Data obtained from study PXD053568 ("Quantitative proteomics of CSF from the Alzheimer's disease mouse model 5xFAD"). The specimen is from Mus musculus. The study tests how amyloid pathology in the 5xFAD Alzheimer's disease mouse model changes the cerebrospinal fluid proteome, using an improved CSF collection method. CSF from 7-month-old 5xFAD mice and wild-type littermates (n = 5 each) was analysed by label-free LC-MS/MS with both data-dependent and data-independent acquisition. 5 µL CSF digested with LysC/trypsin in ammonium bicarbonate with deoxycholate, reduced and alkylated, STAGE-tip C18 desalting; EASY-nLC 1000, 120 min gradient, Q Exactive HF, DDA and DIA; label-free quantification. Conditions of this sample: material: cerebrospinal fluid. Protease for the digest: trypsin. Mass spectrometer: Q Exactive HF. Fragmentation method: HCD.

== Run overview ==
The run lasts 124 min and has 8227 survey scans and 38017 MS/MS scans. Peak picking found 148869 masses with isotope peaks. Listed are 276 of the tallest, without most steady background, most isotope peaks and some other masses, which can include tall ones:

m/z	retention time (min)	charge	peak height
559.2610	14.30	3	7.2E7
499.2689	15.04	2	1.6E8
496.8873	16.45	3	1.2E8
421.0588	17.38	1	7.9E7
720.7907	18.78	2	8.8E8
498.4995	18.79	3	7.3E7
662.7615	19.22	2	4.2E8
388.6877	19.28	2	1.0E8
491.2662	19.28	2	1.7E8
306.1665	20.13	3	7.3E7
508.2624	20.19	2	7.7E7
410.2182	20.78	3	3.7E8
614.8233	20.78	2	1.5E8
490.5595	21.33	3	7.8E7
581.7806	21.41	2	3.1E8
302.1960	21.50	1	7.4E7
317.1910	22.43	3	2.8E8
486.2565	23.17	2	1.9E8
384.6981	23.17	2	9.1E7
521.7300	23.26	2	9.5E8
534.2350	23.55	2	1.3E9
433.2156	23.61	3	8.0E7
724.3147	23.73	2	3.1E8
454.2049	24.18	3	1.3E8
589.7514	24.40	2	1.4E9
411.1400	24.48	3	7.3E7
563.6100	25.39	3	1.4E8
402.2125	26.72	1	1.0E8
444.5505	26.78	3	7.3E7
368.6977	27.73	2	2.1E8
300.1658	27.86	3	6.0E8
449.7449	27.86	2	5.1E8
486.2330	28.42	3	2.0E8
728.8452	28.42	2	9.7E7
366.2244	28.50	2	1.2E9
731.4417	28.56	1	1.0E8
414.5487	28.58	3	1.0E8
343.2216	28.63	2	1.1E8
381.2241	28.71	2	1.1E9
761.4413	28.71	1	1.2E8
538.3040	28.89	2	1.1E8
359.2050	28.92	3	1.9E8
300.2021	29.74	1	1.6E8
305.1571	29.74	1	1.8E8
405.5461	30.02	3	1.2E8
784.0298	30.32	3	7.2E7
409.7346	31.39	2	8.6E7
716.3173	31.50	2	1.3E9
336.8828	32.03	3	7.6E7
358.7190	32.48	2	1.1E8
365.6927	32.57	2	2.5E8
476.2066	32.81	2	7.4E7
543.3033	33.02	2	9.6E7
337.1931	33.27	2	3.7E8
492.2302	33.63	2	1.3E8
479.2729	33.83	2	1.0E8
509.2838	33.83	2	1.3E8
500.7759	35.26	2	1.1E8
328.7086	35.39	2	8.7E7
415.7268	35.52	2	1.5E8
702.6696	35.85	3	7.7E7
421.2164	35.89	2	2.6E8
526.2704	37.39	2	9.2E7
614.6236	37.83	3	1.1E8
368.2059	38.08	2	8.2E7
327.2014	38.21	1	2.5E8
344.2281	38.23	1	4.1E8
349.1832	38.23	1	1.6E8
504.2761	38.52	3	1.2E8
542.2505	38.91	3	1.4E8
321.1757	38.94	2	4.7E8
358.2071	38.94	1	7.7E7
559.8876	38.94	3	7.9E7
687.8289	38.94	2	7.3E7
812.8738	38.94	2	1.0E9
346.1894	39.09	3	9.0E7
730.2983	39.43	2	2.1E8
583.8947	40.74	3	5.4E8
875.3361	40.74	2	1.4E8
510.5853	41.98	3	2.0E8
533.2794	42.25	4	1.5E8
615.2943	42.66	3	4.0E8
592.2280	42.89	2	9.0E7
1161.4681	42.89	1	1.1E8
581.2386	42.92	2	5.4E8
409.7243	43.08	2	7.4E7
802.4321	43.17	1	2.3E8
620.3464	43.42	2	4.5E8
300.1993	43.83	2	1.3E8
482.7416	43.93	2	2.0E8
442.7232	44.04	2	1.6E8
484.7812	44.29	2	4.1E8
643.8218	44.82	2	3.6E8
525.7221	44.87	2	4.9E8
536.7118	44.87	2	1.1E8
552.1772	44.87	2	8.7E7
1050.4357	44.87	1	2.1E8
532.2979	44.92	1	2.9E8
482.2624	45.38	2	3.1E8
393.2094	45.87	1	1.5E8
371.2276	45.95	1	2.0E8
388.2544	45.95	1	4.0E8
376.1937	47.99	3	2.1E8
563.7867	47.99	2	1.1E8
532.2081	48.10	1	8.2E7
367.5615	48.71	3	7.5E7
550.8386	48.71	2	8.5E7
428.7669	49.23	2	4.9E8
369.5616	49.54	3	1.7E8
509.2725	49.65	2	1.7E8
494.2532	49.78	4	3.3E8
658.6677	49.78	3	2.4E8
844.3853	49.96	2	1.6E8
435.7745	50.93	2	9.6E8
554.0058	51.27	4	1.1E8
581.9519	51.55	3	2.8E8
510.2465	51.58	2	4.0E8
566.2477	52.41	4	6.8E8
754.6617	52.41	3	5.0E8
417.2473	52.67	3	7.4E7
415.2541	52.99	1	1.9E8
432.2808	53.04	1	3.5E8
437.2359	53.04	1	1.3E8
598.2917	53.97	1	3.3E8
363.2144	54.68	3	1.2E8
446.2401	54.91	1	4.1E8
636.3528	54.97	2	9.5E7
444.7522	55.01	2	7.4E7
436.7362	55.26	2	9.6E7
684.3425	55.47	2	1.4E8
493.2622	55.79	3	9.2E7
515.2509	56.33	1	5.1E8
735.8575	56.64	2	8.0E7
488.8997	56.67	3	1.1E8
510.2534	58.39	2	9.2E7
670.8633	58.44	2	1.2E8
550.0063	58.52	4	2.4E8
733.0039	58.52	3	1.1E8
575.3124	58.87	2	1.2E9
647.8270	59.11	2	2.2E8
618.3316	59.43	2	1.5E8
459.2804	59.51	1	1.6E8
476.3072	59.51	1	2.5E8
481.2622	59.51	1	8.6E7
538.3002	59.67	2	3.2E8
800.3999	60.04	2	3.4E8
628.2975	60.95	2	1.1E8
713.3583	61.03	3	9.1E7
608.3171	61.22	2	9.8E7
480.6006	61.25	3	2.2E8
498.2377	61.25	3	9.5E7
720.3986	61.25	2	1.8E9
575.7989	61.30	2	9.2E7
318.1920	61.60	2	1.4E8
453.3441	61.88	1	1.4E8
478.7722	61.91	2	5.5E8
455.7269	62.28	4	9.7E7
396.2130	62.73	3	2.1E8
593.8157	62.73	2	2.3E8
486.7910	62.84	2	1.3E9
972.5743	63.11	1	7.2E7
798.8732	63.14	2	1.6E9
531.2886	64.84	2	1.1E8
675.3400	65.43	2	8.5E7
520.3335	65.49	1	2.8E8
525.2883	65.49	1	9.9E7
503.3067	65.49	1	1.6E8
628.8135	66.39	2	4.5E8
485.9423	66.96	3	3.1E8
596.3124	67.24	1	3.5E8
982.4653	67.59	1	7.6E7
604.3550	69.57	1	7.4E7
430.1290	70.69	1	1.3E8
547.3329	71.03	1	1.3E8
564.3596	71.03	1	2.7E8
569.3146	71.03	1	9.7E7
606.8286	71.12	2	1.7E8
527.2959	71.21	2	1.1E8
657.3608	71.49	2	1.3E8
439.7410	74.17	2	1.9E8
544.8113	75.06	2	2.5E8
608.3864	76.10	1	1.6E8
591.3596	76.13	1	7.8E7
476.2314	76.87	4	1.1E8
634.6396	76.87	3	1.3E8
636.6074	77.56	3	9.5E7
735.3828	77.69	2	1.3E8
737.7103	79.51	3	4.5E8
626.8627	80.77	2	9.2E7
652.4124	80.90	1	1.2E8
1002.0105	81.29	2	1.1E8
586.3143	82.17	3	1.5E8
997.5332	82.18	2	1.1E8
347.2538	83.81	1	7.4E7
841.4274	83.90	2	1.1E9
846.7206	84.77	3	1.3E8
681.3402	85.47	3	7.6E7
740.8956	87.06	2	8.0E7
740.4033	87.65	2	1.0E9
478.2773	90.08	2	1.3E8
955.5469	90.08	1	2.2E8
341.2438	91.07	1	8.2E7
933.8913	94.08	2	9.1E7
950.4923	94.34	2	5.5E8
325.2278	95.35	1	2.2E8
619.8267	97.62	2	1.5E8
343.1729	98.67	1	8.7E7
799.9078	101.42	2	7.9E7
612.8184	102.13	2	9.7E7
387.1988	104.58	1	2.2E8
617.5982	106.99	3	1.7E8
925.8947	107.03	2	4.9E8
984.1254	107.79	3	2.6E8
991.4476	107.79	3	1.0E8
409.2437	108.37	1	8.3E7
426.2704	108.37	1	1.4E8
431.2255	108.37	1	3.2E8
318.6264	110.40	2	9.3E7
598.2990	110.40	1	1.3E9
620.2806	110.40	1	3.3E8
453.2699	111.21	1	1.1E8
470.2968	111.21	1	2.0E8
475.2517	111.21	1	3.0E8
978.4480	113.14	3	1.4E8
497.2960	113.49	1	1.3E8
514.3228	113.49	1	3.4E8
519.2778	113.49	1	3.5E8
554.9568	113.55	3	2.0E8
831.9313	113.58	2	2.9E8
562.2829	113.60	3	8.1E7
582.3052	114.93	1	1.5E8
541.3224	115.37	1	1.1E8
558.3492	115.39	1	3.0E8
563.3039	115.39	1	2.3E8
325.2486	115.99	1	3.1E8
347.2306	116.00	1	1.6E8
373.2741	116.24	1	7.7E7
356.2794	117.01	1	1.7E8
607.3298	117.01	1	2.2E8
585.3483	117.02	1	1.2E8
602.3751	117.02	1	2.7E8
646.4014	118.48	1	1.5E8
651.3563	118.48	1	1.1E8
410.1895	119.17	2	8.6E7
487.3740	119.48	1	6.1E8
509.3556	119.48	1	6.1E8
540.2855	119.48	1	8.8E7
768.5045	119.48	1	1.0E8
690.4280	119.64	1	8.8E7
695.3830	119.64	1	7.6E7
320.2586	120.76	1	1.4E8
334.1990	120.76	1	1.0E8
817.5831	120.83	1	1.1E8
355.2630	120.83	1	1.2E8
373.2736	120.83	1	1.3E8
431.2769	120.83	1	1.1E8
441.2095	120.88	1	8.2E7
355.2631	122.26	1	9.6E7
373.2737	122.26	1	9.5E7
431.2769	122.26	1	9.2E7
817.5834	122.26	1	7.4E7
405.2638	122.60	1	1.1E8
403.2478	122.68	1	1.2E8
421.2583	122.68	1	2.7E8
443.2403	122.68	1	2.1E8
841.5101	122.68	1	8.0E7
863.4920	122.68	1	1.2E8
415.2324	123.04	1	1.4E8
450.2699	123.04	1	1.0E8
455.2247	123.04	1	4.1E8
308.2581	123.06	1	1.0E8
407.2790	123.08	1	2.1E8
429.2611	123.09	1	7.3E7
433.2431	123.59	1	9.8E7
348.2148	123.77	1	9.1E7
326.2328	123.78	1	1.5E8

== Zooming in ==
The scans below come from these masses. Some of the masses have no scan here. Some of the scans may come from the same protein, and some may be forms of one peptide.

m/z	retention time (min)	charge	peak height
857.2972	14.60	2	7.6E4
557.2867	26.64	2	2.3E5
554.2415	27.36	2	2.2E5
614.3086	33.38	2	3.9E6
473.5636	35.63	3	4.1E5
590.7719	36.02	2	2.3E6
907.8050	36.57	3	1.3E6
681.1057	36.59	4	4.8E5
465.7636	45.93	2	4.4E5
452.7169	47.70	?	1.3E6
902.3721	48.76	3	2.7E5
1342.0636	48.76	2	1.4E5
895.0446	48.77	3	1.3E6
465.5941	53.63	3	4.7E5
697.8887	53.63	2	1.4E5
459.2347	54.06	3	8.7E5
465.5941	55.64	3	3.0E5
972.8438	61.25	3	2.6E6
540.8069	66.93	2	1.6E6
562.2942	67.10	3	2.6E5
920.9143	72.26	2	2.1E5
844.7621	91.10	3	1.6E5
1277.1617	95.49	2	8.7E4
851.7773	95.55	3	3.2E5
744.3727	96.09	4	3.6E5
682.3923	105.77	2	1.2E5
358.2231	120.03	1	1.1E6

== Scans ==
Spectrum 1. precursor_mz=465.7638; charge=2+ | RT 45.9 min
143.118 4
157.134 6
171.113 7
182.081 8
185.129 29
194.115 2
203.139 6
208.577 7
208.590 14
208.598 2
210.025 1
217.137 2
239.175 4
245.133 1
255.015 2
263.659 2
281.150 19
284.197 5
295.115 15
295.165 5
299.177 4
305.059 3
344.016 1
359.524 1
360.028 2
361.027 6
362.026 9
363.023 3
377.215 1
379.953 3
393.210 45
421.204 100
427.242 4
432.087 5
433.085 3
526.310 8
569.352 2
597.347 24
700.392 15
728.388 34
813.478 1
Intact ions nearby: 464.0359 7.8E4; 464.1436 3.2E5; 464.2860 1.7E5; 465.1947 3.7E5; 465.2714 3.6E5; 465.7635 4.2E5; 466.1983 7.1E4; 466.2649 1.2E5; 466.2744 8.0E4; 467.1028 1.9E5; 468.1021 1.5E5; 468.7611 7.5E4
Proposed sequence: RAAQVAMIA (99%)
Protein: Angiotensinogen (Agt, P11859)
Fragment assignments: 203.139 y2 +IA | 427.242 b4 | 526.310 b5 +V | 263.659 b5²⁺ | 597.347 b6 +A | 728.388 b7 +M | 185.129 y2-H2O | 569.352 a6 | 700.392 a7

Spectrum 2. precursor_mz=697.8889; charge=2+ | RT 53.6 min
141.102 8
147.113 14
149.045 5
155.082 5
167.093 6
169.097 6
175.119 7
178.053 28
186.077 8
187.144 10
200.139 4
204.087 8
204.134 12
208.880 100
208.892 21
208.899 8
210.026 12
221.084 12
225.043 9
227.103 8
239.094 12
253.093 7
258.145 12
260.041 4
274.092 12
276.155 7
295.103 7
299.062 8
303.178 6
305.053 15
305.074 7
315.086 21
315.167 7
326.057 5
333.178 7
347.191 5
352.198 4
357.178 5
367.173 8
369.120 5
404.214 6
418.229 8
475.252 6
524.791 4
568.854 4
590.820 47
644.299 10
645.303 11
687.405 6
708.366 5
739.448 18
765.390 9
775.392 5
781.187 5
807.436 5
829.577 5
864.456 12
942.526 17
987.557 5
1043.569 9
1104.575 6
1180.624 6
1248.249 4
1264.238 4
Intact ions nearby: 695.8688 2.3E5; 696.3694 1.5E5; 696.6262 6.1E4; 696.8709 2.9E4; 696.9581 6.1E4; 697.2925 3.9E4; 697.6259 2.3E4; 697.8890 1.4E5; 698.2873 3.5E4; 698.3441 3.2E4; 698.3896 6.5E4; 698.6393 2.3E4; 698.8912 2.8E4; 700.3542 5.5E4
Proposed sequence: not identified

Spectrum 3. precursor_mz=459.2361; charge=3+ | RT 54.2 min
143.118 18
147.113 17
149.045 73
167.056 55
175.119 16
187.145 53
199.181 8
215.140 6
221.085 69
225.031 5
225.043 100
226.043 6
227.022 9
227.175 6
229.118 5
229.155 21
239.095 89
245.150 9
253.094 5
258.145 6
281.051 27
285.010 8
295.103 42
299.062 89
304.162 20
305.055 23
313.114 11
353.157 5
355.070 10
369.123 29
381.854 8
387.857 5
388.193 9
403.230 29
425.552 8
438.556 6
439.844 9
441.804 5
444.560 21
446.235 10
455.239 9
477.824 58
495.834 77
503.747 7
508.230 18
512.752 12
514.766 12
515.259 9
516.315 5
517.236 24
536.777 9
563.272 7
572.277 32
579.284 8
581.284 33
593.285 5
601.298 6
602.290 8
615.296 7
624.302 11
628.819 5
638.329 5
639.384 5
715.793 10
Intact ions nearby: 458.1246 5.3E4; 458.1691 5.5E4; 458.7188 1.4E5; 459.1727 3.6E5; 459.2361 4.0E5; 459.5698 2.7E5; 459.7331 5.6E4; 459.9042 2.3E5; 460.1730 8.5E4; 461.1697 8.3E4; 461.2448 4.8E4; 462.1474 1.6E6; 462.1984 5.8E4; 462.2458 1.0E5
Proposed sequence: no reliable match

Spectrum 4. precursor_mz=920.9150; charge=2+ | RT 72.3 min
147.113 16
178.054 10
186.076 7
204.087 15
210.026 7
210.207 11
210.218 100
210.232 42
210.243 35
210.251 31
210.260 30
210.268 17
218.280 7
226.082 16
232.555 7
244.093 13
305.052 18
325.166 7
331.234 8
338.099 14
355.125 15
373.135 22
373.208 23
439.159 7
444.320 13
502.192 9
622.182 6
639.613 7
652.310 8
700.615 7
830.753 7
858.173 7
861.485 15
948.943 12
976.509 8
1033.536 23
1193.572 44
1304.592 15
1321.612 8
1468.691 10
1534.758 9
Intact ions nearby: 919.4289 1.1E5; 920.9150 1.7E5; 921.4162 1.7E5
Proposed sequence: ENEFQC(+57.02)GDGTC(+57.02)VLAIK (99%)
Protein: Low-density lipoprotein receptor-related protein 8 (Lrp8, Q924X6)
Fragment assignments: 147.113 y1 +K | 331.234 y3 +AI | 444.320 y4 +L | 861.485 y8 | 976.509 y9 +D | 1033.536 y10 +G | 1193.572 y11 +C(+57.02) | 1321.612 y12 +Q | 1468.691 y13 +F | 244.093 b2 +EN | 373.135 b3 +E | 1304.592 y12-NH3 | 652.310 y12-H2O²⁺ | 226.082 b2-H2O | 355.125 b3-H2O | 502.192 b4-H2O

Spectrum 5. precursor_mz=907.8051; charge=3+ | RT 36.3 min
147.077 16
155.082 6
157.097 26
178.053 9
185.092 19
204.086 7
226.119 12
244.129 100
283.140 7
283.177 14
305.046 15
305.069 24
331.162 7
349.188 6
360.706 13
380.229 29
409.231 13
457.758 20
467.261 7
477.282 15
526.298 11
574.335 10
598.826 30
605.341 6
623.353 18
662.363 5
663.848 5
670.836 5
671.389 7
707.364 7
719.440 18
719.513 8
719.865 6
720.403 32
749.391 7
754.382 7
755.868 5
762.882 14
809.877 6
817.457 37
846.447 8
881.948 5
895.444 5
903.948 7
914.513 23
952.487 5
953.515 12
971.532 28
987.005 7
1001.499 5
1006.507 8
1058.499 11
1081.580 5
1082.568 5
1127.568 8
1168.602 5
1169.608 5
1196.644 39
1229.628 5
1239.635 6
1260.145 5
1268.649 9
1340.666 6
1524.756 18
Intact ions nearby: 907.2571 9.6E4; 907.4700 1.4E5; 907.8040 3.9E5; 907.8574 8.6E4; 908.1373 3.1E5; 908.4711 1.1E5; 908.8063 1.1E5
Proposed sequence: unidentified

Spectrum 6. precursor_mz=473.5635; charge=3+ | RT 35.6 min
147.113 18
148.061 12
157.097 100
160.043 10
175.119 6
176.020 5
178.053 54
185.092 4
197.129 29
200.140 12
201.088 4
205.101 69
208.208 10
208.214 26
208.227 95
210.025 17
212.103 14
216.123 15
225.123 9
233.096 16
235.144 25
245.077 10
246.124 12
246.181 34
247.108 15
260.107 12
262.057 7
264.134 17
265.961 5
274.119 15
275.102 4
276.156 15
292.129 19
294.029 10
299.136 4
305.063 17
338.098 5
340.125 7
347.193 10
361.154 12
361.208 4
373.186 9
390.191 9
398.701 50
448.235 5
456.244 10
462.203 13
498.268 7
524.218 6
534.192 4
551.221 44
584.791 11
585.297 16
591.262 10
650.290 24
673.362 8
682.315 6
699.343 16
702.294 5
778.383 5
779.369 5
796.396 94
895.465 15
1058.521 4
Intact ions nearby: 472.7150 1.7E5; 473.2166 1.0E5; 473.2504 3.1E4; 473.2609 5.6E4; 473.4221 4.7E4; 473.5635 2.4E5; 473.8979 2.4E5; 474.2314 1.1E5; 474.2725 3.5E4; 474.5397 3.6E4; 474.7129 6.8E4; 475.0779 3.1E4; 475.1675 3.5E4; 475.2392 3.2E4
Proposed sequence: TMQYVPNSHDVK (99%)
Protein: C4b-binding protein (C4bpa, P08607)
Fragment assignments: 147.113 y1 +K | 246.181 y2 +V | 361.208 y3 +D | 498.268 y4 +H | 585.297 y5 +S | 699.343 y6 +N | 796.396 y7 +P | 398.701 y7²⁺ | 895.465 y8 +V | 448.235 y8²⁺ | 1058.521 y9 +Y | 233.096 b2 +TM | 361.154 b3 +Q | 524.218 b4 +Y | 682.315 y6-NH3 | 778.383 y7-H2O | 779.369 y7-NH3 | 390.191 y7-NH3²⁺ | 584.791 y10-H2O²⁺ | 205.101 a2 | 299.136 int. PNS | 340.125 int. SHD | 551.221 int. PNSHD | 650.290 int. PNSHDV

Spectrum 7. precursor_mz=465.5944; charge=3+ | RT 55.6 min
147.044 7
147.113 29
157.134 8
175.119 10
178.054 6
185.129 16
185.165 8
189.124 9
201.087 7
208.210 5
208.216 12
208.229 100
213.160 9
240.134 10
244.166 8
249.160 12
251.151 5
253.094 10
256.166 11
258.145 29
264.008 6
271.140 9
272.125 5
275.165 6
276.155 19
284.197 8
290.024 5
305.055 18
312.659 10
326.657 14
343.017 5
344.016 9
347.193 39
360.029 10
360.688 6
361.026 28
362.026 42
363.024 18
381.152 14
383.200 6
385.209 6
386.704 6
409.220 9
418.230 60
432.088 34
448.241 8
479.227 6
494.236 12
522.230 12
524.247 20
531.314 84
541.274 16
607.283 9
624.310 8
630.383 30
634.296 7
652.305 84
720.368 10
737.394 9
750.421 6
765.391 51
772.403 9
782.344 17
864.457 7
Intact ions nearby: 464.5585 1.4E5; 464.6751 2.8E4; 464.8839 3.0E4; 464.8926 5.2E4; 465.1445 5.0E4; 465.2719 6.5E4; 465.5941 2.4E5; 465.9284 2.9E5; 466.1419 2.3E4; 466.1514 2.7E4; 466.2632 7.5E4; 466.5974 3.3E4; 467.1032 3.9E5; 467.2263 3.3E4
Proposed sequence: (+57.02)-TLHDQLVLAAEK (45%); TLH(+57.02)DQLVLAAEK (25%)
The peaks do not settle the modification site.
Protein: Angiotensinogen (Agt, P11859), if the peptide is right
Fragment assignments, taking the likeliest candidate: 147.113 y1 +K | 276.155 y2 +E | 347.193 y3 +A | 418.230 y4 +A | 531.314 y5 +L | 630.383 y6 +V | 409.220 b3 +(+57.02)-TLH | 524.247 b4 +D | 652.305 b5 +Q | 326.657 b5²⁺ | 765.391 b6 +L | 383.200 b6²⁺ | 864.457 b7 +V | 258.145 y2-H2O | 634.296 b5-H2O | 244.166 a2 | 624.310 a5 | 737.394 a6 | 157.134 int. LA-CO | 185.129 int. LA | 185.165 int. LV-CO | 201.087 int. AE | 213.160 int. LV | 251.151 int. LH | 253.094 int. HD | 256.166 int. LAA | 272.125 int. AAE | 284.197 int. VLA | 381.152 int. HDQ | 385.209 int. LAAE | 494.236 int. LHDQ

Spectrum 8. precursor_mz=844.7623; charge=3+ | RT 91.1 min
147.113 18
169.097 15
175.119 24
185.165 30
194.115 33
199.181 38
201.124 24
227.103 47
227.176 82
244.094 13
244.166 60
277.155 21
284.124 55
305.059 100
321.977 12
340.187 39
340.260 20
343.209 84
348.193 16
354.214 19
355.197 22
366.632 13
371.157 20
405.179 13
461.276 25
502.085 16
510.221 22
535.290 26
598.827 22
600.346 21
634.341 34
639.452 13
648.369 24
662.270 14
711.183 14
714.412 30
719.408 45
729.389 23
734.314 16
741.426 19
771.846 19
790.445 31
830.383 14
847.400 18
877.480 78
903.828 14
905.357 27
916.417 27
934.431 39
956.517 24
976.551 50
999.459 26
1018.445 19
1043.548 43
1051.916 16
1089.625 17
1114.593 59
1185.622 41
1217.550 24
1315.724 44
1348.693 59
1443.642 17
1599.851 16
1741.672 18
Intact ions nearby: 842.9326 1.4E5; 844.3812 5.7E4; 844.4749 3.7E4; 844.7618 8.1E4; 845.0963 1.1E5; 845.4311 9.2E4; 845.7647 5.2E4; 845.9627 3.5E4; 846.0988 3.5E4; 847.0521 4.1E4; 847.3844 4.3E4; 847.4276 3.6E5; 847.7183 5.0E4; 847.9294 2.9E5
Proposed sequence: VM(+15.99)ASGSGQLSPADPELVSAALYQPK (99%)
Protein: Prepronociceptin (Pnoc, Q64387)
Fragment assignments: 147.113 y1 +K | 244.166 y2 +P | 535.290 y4 +YQ | 648.369 y5 +L | 719.408 y6 +A | 790.445 y7 +A | 877.480 y8 +S | 976.551 y9 +V | 1089.625 y10 +L | 1315.724 y12 +PE | 405.179 b4 | 734.314 b8 | 847.400 b9 +L | 934.431 b10 +S | 1217.550 b13 +PAD | 1443.642 b15 +PE | 354.214 y3-H2O | 355.197 y3-NH3 | 916.417 b10-H2O | 284.124 int. PAD | 340.187 int. PEL | 348.193 int. ALY | 371.157 int. SPAD | 510.221 int. PADPE
Looks chimeric with: LLIYAASNLESGIPAR, charge 2, m/z 844.48; its peaks: 175.119 y1 | 227.176 b2 | 340.260 b3 | 343.209 y3 | 600.346 y6 | 729.389 y7 | 956.517 y9 | 1043.548 y10 | 1114.593 y11 | 1185.622 y12 | 1348.693 y13

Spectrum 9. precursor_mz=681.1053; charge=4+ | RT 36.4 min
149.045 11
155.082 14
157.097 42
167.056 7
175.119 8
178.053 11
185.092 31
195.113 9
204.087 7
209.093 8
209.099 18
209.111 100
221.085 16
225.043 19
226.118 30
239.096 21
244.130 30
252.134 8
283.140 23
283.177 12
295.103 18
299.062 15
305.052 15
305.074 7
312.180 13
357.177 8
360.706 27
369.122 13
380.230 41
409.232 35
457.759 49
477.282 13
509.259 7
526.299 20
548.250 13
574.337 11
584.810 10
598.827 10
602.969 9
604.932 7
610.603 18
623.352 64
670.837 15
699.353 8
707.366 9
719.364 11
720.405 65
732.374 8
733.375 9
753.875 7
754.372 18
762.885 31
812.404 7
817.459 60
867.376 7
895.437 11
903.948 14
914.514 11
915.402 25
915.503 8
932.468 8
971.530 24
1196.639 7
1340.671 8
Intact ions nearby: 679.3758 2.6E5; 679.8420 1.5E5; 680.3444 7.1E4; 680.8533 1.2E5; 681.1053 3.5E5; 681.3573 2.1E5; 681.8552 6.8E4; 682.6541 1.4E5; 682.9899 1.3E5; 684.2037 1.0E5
Proposed sequence: no reliable match

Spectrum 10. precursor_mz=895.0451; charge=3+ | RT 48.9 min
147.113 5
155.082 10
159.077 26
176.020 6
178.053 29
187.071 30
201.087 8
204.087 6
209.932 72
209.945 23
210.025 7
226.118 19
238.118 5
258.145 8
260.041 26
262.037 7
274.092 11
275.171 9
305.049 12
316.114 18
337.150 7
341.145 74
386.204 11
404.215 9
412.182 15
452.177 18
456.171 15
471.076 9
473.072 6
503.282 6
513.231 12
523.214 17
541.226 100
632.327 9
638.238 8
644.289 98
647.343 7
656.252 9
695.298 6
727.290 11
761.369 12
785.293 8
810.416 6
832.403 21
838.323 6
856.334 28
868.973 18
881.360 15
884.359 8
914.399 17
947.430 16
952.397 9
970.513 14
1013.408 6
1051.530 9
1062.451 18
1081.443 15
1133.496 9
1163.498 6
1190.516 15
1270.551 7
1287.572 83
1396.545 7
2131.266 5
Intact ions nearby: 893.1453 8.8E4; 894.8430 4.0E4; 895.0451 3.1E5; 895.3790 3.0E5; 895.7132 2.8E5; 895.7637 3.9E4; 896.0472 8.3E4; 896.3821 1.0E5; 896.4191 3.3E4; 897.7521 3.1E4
Proposed sequence: DAEPGADAEPGADAEPGADDAEEVEQK (99%)
Protein: Prepronociceptin (Pnoc, Q64387)
Fragment assignments: 147.113 y1 +K | 275.171 y2 +Q | 404.215 y3 +E | 503.282 y4 +V | 632.327 y5 +E | 761.369 y6 +E | 832.403 y7 +A | 947.430 y8 +D | 1062.451 y9 +D | 1133.496 y10 +A | 1190.516 y11 +G | 1287.572 y12 +P | 644.289 y12²⁺ | 914.399 y18²⁺ | 187.071 b2 +DA | 316.114 b3 +E | 541.226 b6 +PGA | 656.252 b7 +D | 727.290 b8 +A | 856.334 b9 +E | 1081.443 b12 +PGA | 1396.545 b15 +DAE | 258.145 y2-NH3 | 386.204 y3-H2O | 1270.551 y12-NH3 | 452.177 b5-H2O | 523.214 b6-H2O | 638.238 b7-H2O | 838.323 b9-H2O | 159.077 a2 | 513.231 a6 | 155.082 int. PG | 201.087 int. AE | 226.118 int. PGA | 341.145 int. PGAD | 412.182 int. PGADA | 456.171 int. PGADD

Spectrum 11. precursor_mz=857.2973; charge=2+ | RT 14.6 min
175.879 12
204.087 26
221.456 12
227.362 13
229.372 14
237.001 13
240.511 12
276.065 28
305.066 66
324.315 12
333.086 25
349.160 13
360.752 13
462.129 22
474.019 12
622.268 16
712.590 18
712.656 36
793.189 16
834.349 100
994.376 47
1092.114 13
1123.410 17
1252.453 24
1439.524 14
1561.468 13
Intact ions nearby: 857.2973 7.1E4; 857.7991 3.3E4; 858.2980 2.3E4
Proposed sequence: C(+57.02)DGEEEC(+57.02)PDGSDESK (99%)
Protein: Low-density lipoprotein receptor-related protein 8 (Lrp8, Q924X6)
Fragment assignments: 622.268 y6 | 834.349 y8 +PD | 994.376 y9 +C(+57.02) | 1252.453 y11 +EE | 276.065 b2 +C(+57.02)D | 333.086 b3 +G | 462.129 b4 +E

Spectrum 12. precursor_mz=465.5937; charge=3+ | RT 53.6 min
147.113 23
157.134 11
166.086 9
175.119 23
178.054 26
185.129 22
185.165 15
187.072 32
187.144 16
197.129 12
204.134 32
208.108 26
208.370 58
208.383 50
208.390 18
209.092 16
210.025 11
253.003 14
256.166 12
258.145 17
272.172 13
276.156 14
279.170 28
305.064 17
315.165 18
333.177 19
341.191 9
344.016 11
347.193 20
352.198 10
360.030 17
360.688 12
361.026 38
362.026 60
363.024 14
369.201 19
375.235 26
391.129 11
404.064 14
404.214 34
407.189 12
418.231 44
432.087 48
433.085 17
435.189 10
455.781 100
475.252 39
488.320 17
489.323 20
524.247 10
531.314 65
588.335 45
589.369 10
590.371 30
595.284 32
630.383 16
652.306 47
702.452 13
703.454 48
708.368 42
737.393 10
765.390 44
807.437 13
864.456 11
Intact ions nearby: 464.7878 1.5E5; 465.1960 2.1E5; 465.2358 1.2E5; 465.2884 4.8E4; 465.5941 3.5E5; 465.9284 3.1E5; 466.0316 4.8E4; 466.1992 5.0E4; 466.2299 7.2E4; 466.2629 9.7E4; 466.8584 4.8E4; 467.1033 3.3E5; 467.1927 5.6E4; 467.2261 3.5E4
Proposed sequence: none found

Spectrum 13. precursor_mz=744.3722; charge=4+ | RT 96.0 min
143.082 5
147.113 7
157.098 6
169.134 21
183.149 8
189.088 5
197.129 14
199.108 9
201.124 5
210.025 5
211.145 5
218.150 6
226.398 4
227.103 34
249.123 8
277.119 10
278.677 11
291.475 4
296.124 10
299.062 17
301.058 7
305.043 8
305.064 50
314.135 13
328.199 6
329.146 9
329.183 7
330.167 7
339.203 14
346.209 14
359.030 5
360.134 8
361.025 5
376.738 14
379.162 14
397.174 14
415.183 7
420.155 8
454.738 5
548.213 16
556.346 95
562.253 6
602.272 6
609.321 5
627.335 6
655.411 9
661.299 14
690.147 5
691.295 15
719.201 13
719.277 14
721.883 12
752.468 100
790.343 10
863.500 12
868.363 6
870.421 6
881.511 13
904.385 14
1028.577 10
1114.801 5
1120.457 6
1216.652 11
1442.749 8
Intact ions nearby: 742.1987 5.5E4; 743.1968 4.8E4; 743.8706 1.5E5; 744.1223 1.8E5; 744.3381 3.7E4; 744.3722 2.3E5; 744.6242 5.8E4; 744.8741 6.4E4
Proposed sequence: STC(+57.02)AQLENPSVETLPESTFEPVPIQAK as its M+2 isotope (99%)
Protein: Angiotensinogen (Agt, P11859)
Fragment assignments: 147.113 y1 +K | 218.150 y2 +A | 346.209 y3 +Q | 556.346 y5 +PI | 278.677 y5²⁺ | 655.411 y6 +V | 752.468 y7 +P | 376.738 y7²⁺ | 881.511 y8 +E | 1028.577 y9 +F | 1216.652 y11 +ST | 1442.749 y13 +PE | 721.883 y13²⁺ | 189.088 b2 +ST | 420.155 b4 +C(+57.02)A | 548.213 b5 +Q | 661.299 b6 +L | 790.343 b7 +E | 904.385 b8 +N | 201.124 y2-NH3 | 328.199 y3-H2O | 329.183 y3-NH3 | 863.500 y8-H2O | 169.134 int. PV-CO | 183.149 int. LP-CO | 197.129 int. PV | 199.108 int. PE-CO | 211.145 int. LP | 227.103 int. PE | 249.123 int. TF | 277.119 int. FE | 296.124 int. PES-H2O | 314.135 int. PES | 330.167 int. VET | 339.203 int. PIQ | 360.134 int. C(+57.02)AQ | 415.183 int. PEST | 562.253 int. PESTF | 627.335 int. PSVETL | 691.295 int. PESTFE

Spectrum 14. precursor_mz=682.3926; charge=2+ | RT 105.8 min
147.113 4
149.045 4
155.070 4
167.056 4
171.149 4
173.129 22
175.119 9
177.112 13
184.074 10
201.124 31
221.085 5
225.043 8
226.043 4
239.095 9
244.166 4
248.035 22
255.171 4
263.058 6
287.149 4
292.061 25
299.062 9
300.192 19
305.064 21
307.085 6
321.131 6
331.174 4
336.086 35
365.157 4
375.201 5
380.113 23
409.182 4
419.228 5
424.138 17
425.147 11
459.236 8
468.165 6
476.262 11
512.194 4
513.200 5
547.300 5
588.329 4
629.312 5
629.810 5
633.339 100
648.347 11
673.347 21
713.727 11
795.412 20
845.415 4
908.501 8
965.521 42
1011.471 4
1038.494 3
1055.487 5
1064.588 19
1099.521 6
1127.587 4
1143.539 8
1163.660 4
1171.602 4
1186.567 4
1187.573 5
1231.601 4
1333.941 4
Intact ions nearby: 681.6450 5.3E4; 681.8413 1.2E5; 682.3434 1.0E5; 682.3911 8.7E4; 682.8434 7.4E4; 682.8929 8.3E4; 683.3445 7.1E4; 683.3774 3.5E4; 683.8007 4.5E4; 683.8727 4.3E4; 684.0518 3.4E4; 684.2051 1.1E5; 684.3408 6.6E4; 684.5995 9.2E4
Proposed sequence: SIVVGLFTAPGFR (99%)
Protein: a variant or close relative of Angiotensinogen (Agt, P11859)
Fragment assignments: 175.119 y1 +R | 476.262 y4 +PGF | 547.300 y5 +A | 648.347 y6 +T | 795.412 y7 +F | 908.501 y8 +L | 965.521 y9 +G | 1064.588 y10 +V | 1163.660 y11 +V | 201.124 b2 +SI | 300.192 b3 +V | 459.236 y4-NH3 | 173.129 a2 | 419.228 int. GLFT

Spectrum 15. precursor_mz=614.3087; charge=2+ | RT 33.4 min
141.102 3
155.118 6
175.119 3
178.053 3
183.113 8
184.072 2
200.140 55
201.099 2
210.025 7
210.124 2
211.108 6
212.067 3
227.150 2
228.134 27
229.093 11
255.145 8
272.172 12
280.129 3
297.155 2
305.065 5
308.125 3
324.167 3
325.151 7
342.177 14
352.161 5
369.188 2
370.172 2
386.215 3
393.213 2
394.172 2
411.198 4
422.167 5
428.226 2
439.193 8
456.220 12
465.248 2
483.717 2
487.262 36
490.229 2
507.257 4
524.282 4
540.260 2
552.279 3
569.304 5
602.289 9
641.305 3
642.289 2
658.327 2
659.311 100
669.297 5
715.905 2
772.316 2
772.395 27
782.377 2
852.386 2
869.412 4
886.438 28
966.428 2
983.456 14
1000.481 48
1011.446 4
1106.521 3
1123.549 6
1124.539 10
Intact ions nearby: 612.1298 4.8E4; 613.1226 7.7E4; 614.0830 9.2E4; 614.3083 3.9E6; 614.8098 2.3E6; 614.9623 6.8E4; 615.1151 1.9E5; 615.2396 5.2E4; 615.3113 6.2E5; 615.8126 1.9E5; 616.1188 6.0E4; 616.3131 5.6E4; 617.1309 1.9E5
Proposed sequence: NLNNIGDTNPR (99%)
Protein: a variant or close relative of Angiotensinogen (Agt, P11859)
Fragment assignments: 175.119 y1 +R | 272.172 y2 +P | 386.215 y3 +N | 487.262 y4 +T | 602.289 y5 +D | 659.311 y6 +G | 772.395 y7 +I | 886.438 y8 +N | 1000.481 y9 +N | 228.134 b2 +NL | 342.177 b3 +N | 456.220 b4 +N | 569.304 b5 +I | 255.145 y2-NH3 | 369.188 y3-NH3 | 641.305 y6-H2O | 642.289 y6-NH3 | 869.412 y8-NH3 | 983.456 y9-NH3 | 210.124 b2-H2O | 211.108 b2-NH3 | 324.167 b3-H2O | 325.151 b3-NH3 | 439.193 b4-NH3 | 552.279 b5-NH3 | 200.140 a2 | 428.226 a4 | 201.099 int. NN-CO | 229.093 int. NN

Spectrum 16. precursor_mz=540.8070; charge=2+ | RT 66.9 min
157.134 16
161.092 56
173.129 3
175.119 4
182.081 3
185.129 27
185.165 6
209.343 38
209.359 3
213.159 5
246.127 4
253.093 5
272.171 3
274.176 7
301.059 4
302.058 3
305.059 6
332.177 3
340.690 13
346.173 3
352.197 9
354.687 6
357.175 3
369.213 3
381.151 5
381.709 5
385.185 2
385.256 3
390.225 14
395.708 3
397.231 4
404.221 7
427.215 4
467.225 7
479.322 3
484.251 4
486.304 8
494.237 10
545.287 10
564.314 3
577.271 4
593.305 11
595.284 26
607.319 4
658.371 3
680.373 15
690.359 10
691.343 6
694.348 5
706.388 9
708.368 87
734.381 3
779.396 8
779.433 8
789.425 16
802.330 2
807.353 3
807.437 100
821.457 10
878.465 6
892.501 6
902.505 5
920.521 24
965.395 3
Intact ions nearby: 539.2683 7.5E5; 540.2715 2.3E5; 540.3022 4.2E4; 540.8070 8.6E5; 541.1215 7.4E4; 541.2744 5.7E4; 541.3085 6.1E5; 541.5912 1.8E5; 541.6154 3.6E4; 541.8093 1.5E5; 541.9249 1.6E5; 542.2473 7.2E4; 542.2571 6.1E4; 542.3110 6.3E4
Proposed sequence: TLHDQLVLAA (99%)
Protein: Angiotensinogen (Agt, P11859)
Fragment assignments: 161.092 y2 +AA | 274.176 y3 +L | 352.197 b3 +TLH | 467.225 b4 +D | 595.284 b5 +Q | 708.368 b6 +L | 354.687 b6²⁺ | 807.437 b7 +V | 404.221 b7²⁺ | 920.521 b8 +L | 577.271 b5-H2O | 690.359 b6-H2O | 691.343 b6-NH3 | 346.173 b6-NH3²⁺ | 789.425 b7-H2O | 395.708 b7-NH3²⁺ | 902.505 b8-H2O | 680.373 a6 | 157.134 int. LA-CO | 185.129 int. LA | 185.165 int. LV-CO | 213.159 int. LV | 253.093 int. HD | 357.175 int. DQL | 381.151 int. HDQ | 494.237 int. LHDQ

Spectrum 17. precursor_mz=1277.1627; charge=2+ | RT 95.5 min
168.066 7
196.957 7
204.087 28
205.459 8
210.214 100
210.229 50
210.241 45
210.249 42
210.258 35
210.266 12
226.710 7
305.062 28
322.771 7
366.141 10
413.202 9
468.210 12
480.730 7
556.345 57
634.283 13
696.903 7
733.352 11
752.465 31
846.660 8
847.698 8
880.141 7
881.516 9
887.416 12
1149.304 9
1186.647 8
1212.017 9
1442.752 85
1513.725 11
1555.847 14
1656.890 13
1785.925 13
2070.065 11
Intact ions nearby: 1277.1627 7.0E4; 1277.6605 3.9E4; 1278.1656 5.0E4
Proposed sequence: QLENPSVETLPESTFEPVPIQAK (90%)
Protein: Angiotensinogen (Agt, P11859)
Fragment assignments: 556.345 y5 | 752.465 y7 +PV | 881.516 y8 +E | 1442.752 y13 | 1555.847 y14 +L | 1656.890 y15 +T | 1785.925 y16 +E | 468.210 b4-NH3 | 413.202 int. PSVE

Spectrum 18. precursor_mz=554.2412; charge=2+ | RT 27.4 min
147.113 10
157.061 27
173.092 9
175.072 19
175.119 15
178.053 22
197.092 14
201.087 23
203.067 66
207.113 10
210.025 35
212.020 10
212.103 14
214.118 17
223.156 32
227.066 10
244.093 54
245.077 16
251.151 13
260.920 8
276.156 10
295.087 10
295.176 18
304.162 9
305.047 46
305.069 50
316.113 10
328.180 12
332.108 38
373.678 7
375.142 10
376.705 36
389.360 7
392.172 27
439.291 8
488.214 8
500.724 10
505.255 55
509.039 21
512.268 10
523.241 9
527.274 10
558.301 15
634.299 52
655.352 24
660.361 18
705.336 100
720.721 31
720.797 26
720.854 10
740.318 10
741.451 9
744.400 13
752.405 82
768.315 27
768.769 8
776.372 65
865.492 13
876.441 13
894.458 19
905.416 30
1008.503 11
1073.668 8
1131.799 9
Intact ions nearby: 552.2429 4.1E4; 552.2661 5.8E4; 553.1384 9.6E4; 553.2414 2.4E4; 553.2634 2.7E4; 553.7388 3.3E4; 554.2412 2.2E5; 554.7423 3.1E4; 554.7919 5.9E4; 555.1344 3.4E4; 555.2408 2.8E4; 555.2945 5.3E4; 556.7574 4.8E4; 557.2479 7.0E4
Proposed sequence: SDEAAELC(+57.02)GR (99%)
Protein: Low-density lipoprotein receptor-related protein 8 (Lrp8, Q924X6)
Fragment assignments: 175.119 y1 +R | 392.172 y3 +C(+57.02)G | 505.255 y4 +L | 634.299 y5 +E | 705.336 y6 +A | 776.372 y7 +A | 905.416 y8 +E | 203.067 b2 +SD | 332.108 b3 +E | 375.142 y3-NH3 | 175.072 a2 | 316.113 int. DEA

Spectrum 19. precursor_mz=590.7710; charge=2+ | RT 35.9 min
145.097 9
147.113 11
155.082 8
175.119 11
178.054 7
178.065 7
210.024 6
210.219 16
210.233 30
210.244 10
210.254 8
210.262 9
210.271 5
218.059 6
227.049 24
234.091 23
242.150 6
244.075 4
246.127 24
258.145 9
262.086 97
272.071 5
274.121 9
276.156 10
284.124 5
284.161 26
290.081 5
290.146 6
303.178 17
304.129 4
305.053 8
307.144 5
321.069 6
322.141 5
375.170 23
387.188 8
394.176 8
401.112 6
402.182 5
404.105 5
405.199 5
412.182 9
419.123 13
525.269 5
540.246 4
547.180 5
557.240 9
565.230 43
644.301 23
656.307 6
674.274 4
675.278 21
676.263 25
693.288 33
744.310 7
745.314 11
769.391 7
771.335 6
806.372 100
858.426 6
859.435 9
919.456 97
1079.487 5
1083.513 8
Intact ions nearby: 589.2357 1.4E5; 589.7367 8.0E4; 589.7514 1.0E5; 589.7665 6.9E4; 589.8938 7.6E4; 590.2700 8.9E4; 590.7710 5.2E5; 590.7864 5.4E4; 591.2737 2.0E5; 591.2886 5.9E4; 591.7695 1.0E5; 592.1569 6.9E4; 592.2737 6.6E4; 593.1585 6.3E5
Proposed sequence: TC(+57.02)ILQC(+57.02)EEK (99%)
Protein: Prepronociceptin (Pnoc, Q64387)
Fragment assignments: 147.113 y1 +K | 276.156 y2 +E | 405.199 y3 +E | 565.230 y4 +C(+57.02) | 693.288 y5 +Q | 806.372 y6 +L | 919.456 y7 +I | 1079.487 y8 +C(+57.02) | 540.246 y8²⁺ | 262.086 b2 +TC(+57.02) | 375.170 b3 +I | 258.145 y2-H2O | 387.188 y3-H2O | 675.278 y5-H2O | 676.263 y5-NH3 | 244.075 b2-H2O | 234.091 a2 | 242.150 int. LQ | 246.127 int. C(+57.02)I-CO | 272.071 int. C(+57.02)E-H2O | 274.121 int. C(+57.02)I | 290.081 int. C(+57.02)E | 401.112 int. C(+57.02)EE-H2O | 402.182 int. LQC(+57.02) | 419.123 int. C(+57.02)EE | 547.180 int. QC(+57.02)EE

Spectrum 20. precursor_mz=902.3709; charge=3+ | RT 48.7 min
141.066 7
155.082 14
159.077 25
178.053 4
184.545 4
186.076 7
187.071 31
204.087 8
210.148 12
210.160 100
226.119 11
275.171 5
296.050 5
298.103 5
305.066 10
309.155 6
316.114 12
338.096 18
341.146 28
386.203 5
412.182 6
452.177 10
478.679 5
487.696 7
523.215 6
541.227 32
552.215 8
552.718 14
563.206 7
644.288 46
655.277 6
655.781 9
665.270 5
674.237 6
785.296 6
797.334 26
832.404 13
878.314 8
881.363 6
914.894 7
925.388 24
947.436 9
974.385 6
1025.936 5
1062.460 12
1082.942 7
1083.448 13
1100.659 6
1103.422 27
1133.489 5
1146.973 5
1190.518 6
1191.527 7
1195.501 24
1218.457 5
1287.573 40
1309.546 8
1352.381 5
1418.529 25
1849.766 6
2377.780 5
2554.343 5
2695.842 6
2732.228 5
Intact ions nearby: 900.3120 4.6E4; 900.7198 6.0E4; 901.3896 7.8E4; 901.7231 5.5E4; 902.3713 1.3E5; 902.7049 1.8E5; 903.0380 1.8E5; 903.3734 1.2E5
Compared with scan 10, the neutral mass is about 21.98 Da heavier. Shared peaks include that scan's y2, y7, y8, y9, y10, y11, y12 and y12²⁺. Shifted by that mass, divided by the ion's charge: scan 10's b15 to 1418.529, y18²⁺ to 925.388.
Proposed sequence: DAEPGADAEPGADAEPGADDAEEVEQK with a sodium ion in place of a proton (+21.982 Da); the site is not settled (90%)
Protein: Prepronociceptin (Pnoc, Q64387)
Fragment assignments: 275.171 y2 +QK | 832.404 y7 | 947.436 y8 +D | 1062.460 y9 +D | 1133.489 y10 +A | 1190.518 y11 +G | 1287.573 y12 +P | 644.288 y12²⁺ | 1849.766 y18 | 925.388 y18²⁺ | 1082.942 y21²⁺ +DAE | 1146.973 y23²⁺ +GA | 1195.501 y24²⁺ +P | 797.334 y24³⁺ | 187.071 b2 +DA | 316.114 b3 +E | 541.227 b6 +PGA | 1218.457 b13 | 1418.529 b15 +AE | 386.203 y3-H2O | 298.103 b3-H2O | 452.177 b5-H2O | 523.215 b6-H2O | 159.077 a2 | 155.082 int. PG | 226.119 int. PGA | 338.096 int. D(+21.98)AE | 341.146 int. PGAD | 412.182 int. PGADA | 563.206 int. PGAD(+21.98)AE | 1083.448 y21²⁺ isotope | 1191.527 y11 isotope

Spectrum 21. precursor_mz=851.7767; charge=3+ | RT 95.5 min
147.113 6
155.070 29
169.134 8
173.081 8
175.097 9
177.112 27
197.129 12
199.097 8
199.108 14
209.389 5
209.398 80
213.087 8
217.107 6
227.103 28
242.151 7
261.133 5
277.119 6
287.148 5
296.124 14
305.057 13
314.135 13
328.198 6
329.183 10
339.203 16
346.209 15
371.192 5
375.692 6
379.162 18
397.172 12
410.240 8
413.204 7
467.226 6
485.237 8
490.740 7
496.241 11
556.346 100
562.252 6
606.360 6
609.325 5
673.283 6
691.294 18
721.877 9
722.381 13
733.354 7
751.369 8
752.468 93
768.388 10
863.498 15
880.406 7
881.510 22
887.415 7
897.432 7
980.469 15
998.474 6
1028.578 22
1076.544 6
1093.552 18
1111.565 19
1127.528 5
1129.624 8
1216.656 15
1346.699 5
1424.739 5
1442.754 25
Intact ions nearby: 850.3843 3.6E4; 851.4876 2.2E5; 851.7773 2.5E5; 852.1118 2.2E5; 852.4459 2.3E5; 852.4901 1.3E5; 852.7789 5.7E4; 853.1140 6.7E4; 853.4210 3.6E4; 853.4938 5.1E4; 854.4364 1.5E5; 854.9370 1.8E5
Same neutral mass as scan 17, at another charge and at about the same time. The peaks in common include scan 17's y5, y7, y8 and y13.
Proposed sequence: QLENPSVETLPESTFEPVPIQAK (99%)
Protein: Angiotensinogen (Agt, P11859)
Fragment assignments: 147.113 y1 +K | 346.209 y3 +QA | 556.346 y5 +PI | 752.468 y7 +PV | 881.510 y8 +E | 1028.578 y9 +F | 1129.624 y10 +T | 1216.656 y11 +S | 1442.754 y13 +PE | 721.877 y13²⁺ | 242.151 b2 +QL | 371.192 b3 +E | 485.237 b4 +N | 768.388 b7 +PSV | 897.432 b8 +E | 998.474 b9 +T | 1111.565 b10 +L | 328.198 y3-H2O | 329.183 y3-NH3 | 863.498 y8-H2O | 1424.739 y13-H2O | 467.226 b4-H2O | 751.369 b7-NH3 | 880.406 b8-NH3 | 980.469 b9-H2O | 1093.552 b10-H2O | 169.134 int. PV-CO | 197.129 int. PV | 199.108 int. PE-CO | 227.103 int. PE | 277.119 int. FE | 296.124 int. PES-H2O | 314.135 int. PES | 339.203 int. PIQ | 410.240 int. PIQA | 413.204 int. PSVE | 562.252 int. PESTF | 606.360 int. PVPIQA | 691.294 int. PESTFE | 722.381 y13²⁺ isotope

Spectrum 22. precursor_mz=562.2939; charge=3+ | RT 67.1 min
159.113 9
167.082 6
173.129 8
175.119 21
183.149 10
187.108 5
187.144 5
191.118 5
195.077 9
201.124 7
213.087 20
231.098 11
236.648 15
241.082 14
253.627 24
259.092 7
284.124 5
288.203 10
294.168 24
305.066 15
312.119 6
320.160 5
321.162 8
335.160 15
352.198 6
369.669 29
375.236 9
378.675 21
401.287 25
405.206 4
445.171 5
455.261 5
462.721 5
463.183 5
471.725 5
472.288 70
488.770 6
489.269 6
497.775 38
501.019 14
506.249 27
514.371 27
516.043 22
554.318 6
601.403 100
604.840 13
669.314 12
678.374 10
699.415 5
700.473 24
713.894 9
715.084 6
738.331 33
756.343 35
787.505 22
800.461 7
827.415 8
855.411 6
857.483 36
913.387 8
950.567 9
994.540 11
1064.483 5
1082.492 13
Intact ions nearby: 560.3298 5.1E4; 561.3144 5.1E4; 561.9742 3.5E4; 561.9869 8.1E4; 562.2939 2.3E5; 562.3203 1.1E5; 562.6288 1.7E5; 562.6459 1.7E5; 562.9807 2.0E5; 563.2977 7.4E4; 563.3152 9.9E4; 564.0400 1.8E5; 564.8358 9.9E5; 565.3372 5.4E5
Proposed sequence: EEAFTIHGTNLPVTR (99%)
Protein: Laminin subunit alpha-2 (Lama2, Q60675)
Fragment assignments: 175.119 y1 +R | 375.236 y3 +VT | 472.288 y4 +P | 236.648 y4²⁺ | 699.415 y6 +NL | 800.461 y7 +T | 857.483 y8 +G | 994.540 y9 +H | 497.775 y9²⁺ | 554.318 y10²⁺ +I | 604.840 y11²⁺ +T | 678.374 y12²⁺ +F | 713.894 y13²⁺ +A | 259.092 b2 +EE | 455.261 y4-NH3 | 488.770 y9-H2O²⁺ | 241.082 b2-H2O | 312.119 b3-H2O | 1082.492 b10-H2O | 231.098 a2 | 320.160 int. AFT | 352.198 int. TIH | 489.269 y9-H2O²⁺ isotope

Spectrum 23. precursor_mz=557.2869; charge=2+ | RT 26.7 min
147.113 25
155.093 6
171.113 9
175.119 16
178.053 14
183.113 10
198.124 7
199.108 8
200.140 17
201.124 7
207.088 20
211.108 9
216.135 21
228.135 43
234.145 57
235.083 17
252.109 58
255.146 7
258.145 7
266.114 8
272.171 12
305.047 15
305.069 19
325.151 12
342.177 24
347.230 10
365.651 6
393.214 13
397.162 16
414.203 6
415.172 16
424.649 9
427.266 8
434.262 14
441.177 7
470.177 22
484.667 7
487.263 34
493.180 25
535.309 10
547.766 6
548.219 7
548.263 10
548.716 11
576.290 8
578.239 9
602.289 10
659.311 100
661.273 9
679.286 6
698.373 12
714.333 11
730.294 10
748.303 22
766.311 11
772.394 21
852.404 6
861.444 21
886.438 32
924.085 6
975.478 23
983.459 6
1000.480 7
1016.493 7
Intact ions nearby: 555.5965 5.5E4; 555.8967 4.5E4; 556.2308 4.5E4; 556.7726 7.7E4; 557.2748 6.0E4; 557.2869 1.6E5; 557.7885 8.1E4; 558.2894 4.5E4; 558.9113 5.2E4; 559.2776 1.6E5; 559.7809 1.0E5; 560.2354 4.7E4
Relative to scan 15, the neutral mass is about 114.04 Da lighter. Recurring here: scan 15's y1, y2, y4, y5, y6, y7, y8 and y9. Shifted by that mass: that scan's b3 to 228.135 (b2 here), b4 to 342.177 (b3 here).
Proposed sequence: LNNIGDTNPR (99%)
Protein: a variant or close relative of Angiotensinogen (Agt, P11859)
Fragment assignments: 175.119 y1 +R | 272.171 y2 +P | 487.263 y4 +TN | 602.289 y5 +D | 659.311 y6 +G | 772.394 y7 +I | 886.438 y8 +N | 1000.480 y9 +N | 228.135 b2 +LN | 342.177 b3 +N | 255.146 y2-NH3 | 983.459 y9-NH3 | 211.108 b2-NH3 | 325.151 b3-NH3 | 200.140 a2

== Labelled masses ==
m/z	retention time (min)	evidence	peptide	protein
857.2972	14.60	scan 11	C(+57.02)DGEEEC(+57.02)PDGSDESK	Lrp8
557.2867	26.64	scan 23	LNNIGDTNPR	a variant or close relative of Agt
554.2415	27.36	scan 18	SDEAAELC(+57.02)GR	Lrp8
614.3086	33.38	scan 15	NLNNIGDTNPR	a variant or close relative of Agt
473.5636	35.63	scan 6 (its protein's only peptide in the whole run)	TMQYVPNSHDVK	C4bpa (rests on one peptide)
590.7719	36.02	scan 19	TC(+57.02)ILQC(+57.02)EEK	Pnoc
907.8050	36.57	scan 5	unknown	-
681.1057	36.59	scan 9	unknown	-
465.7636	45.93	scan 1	RAAQVAMIA	Agt
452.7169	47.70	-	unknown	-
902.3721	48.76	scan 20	DAEPGADAEPGADAEPGADDAEEVEQK plus a sodium ion in place of a proton (+21.982 Da), site not determined	Pnoc
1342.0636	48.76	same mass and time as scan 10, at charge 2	DAEPGADAEPGADAEPGADDAEEVEQK	Pnoc
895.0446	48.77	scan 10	DAEPGADAEPGADAEPGADDAEEVEQK	Pnoc
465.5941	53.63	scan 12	unknown	-
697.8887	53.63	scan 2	unknown	-
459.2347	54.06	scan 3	unknown	-
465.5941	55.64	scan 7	(+57.02)-TLHDQLVLAAEK (only a guess)	Agt, if the peptide is right
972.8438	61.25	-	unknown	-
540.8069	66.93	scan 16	TLHDQLVLAA	Agt
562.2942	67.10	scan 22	EEAFTIHGTNLPVTR	Lama2
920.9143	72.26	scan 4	ENEFQC(+57.02)GDGTC(+57.02)VLAIK	Lrp8
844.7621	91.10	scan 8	VM(+15.99)ASGSGQLSPADPELVSAALYQPK	Pnoc
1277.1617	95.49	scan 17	QLENPSVETLPESTFEPVPIQAK	Agt
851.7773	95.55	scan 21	QLENPSVETLPESTFEPVPIQAK	Agt
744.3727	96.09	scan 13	STC(+57.02)AQLENPSVETLPESTFEPVPIQAK as its M+2 isotope	Agt
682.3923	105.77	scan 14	SIVVGLFTAPGFR	a variant or close relative of Agt
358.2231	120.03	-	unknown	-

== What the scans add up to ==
- Scans 1, 13, 14, 15, 16, 17, 21 and 23: 7 peptides of Angiotensinogen (Agt, P11859) or of its close relatives. Scan 7 may belong here too.
- Scans 4, 11 and 18: 3 peptides of Low-density lipoprotein receptor-related protein 8 (Lrp8, Q924X6). These scans cover residues 99-113, 230-239 and 293-308 of its 996 residues.
- Scans 8, 10, 19 and 20: 3 peptides of Prepronociceptin (Pnoc, Q64387). These scans cover residues 43-51, 64-88 and 109-135 of its 187 residues.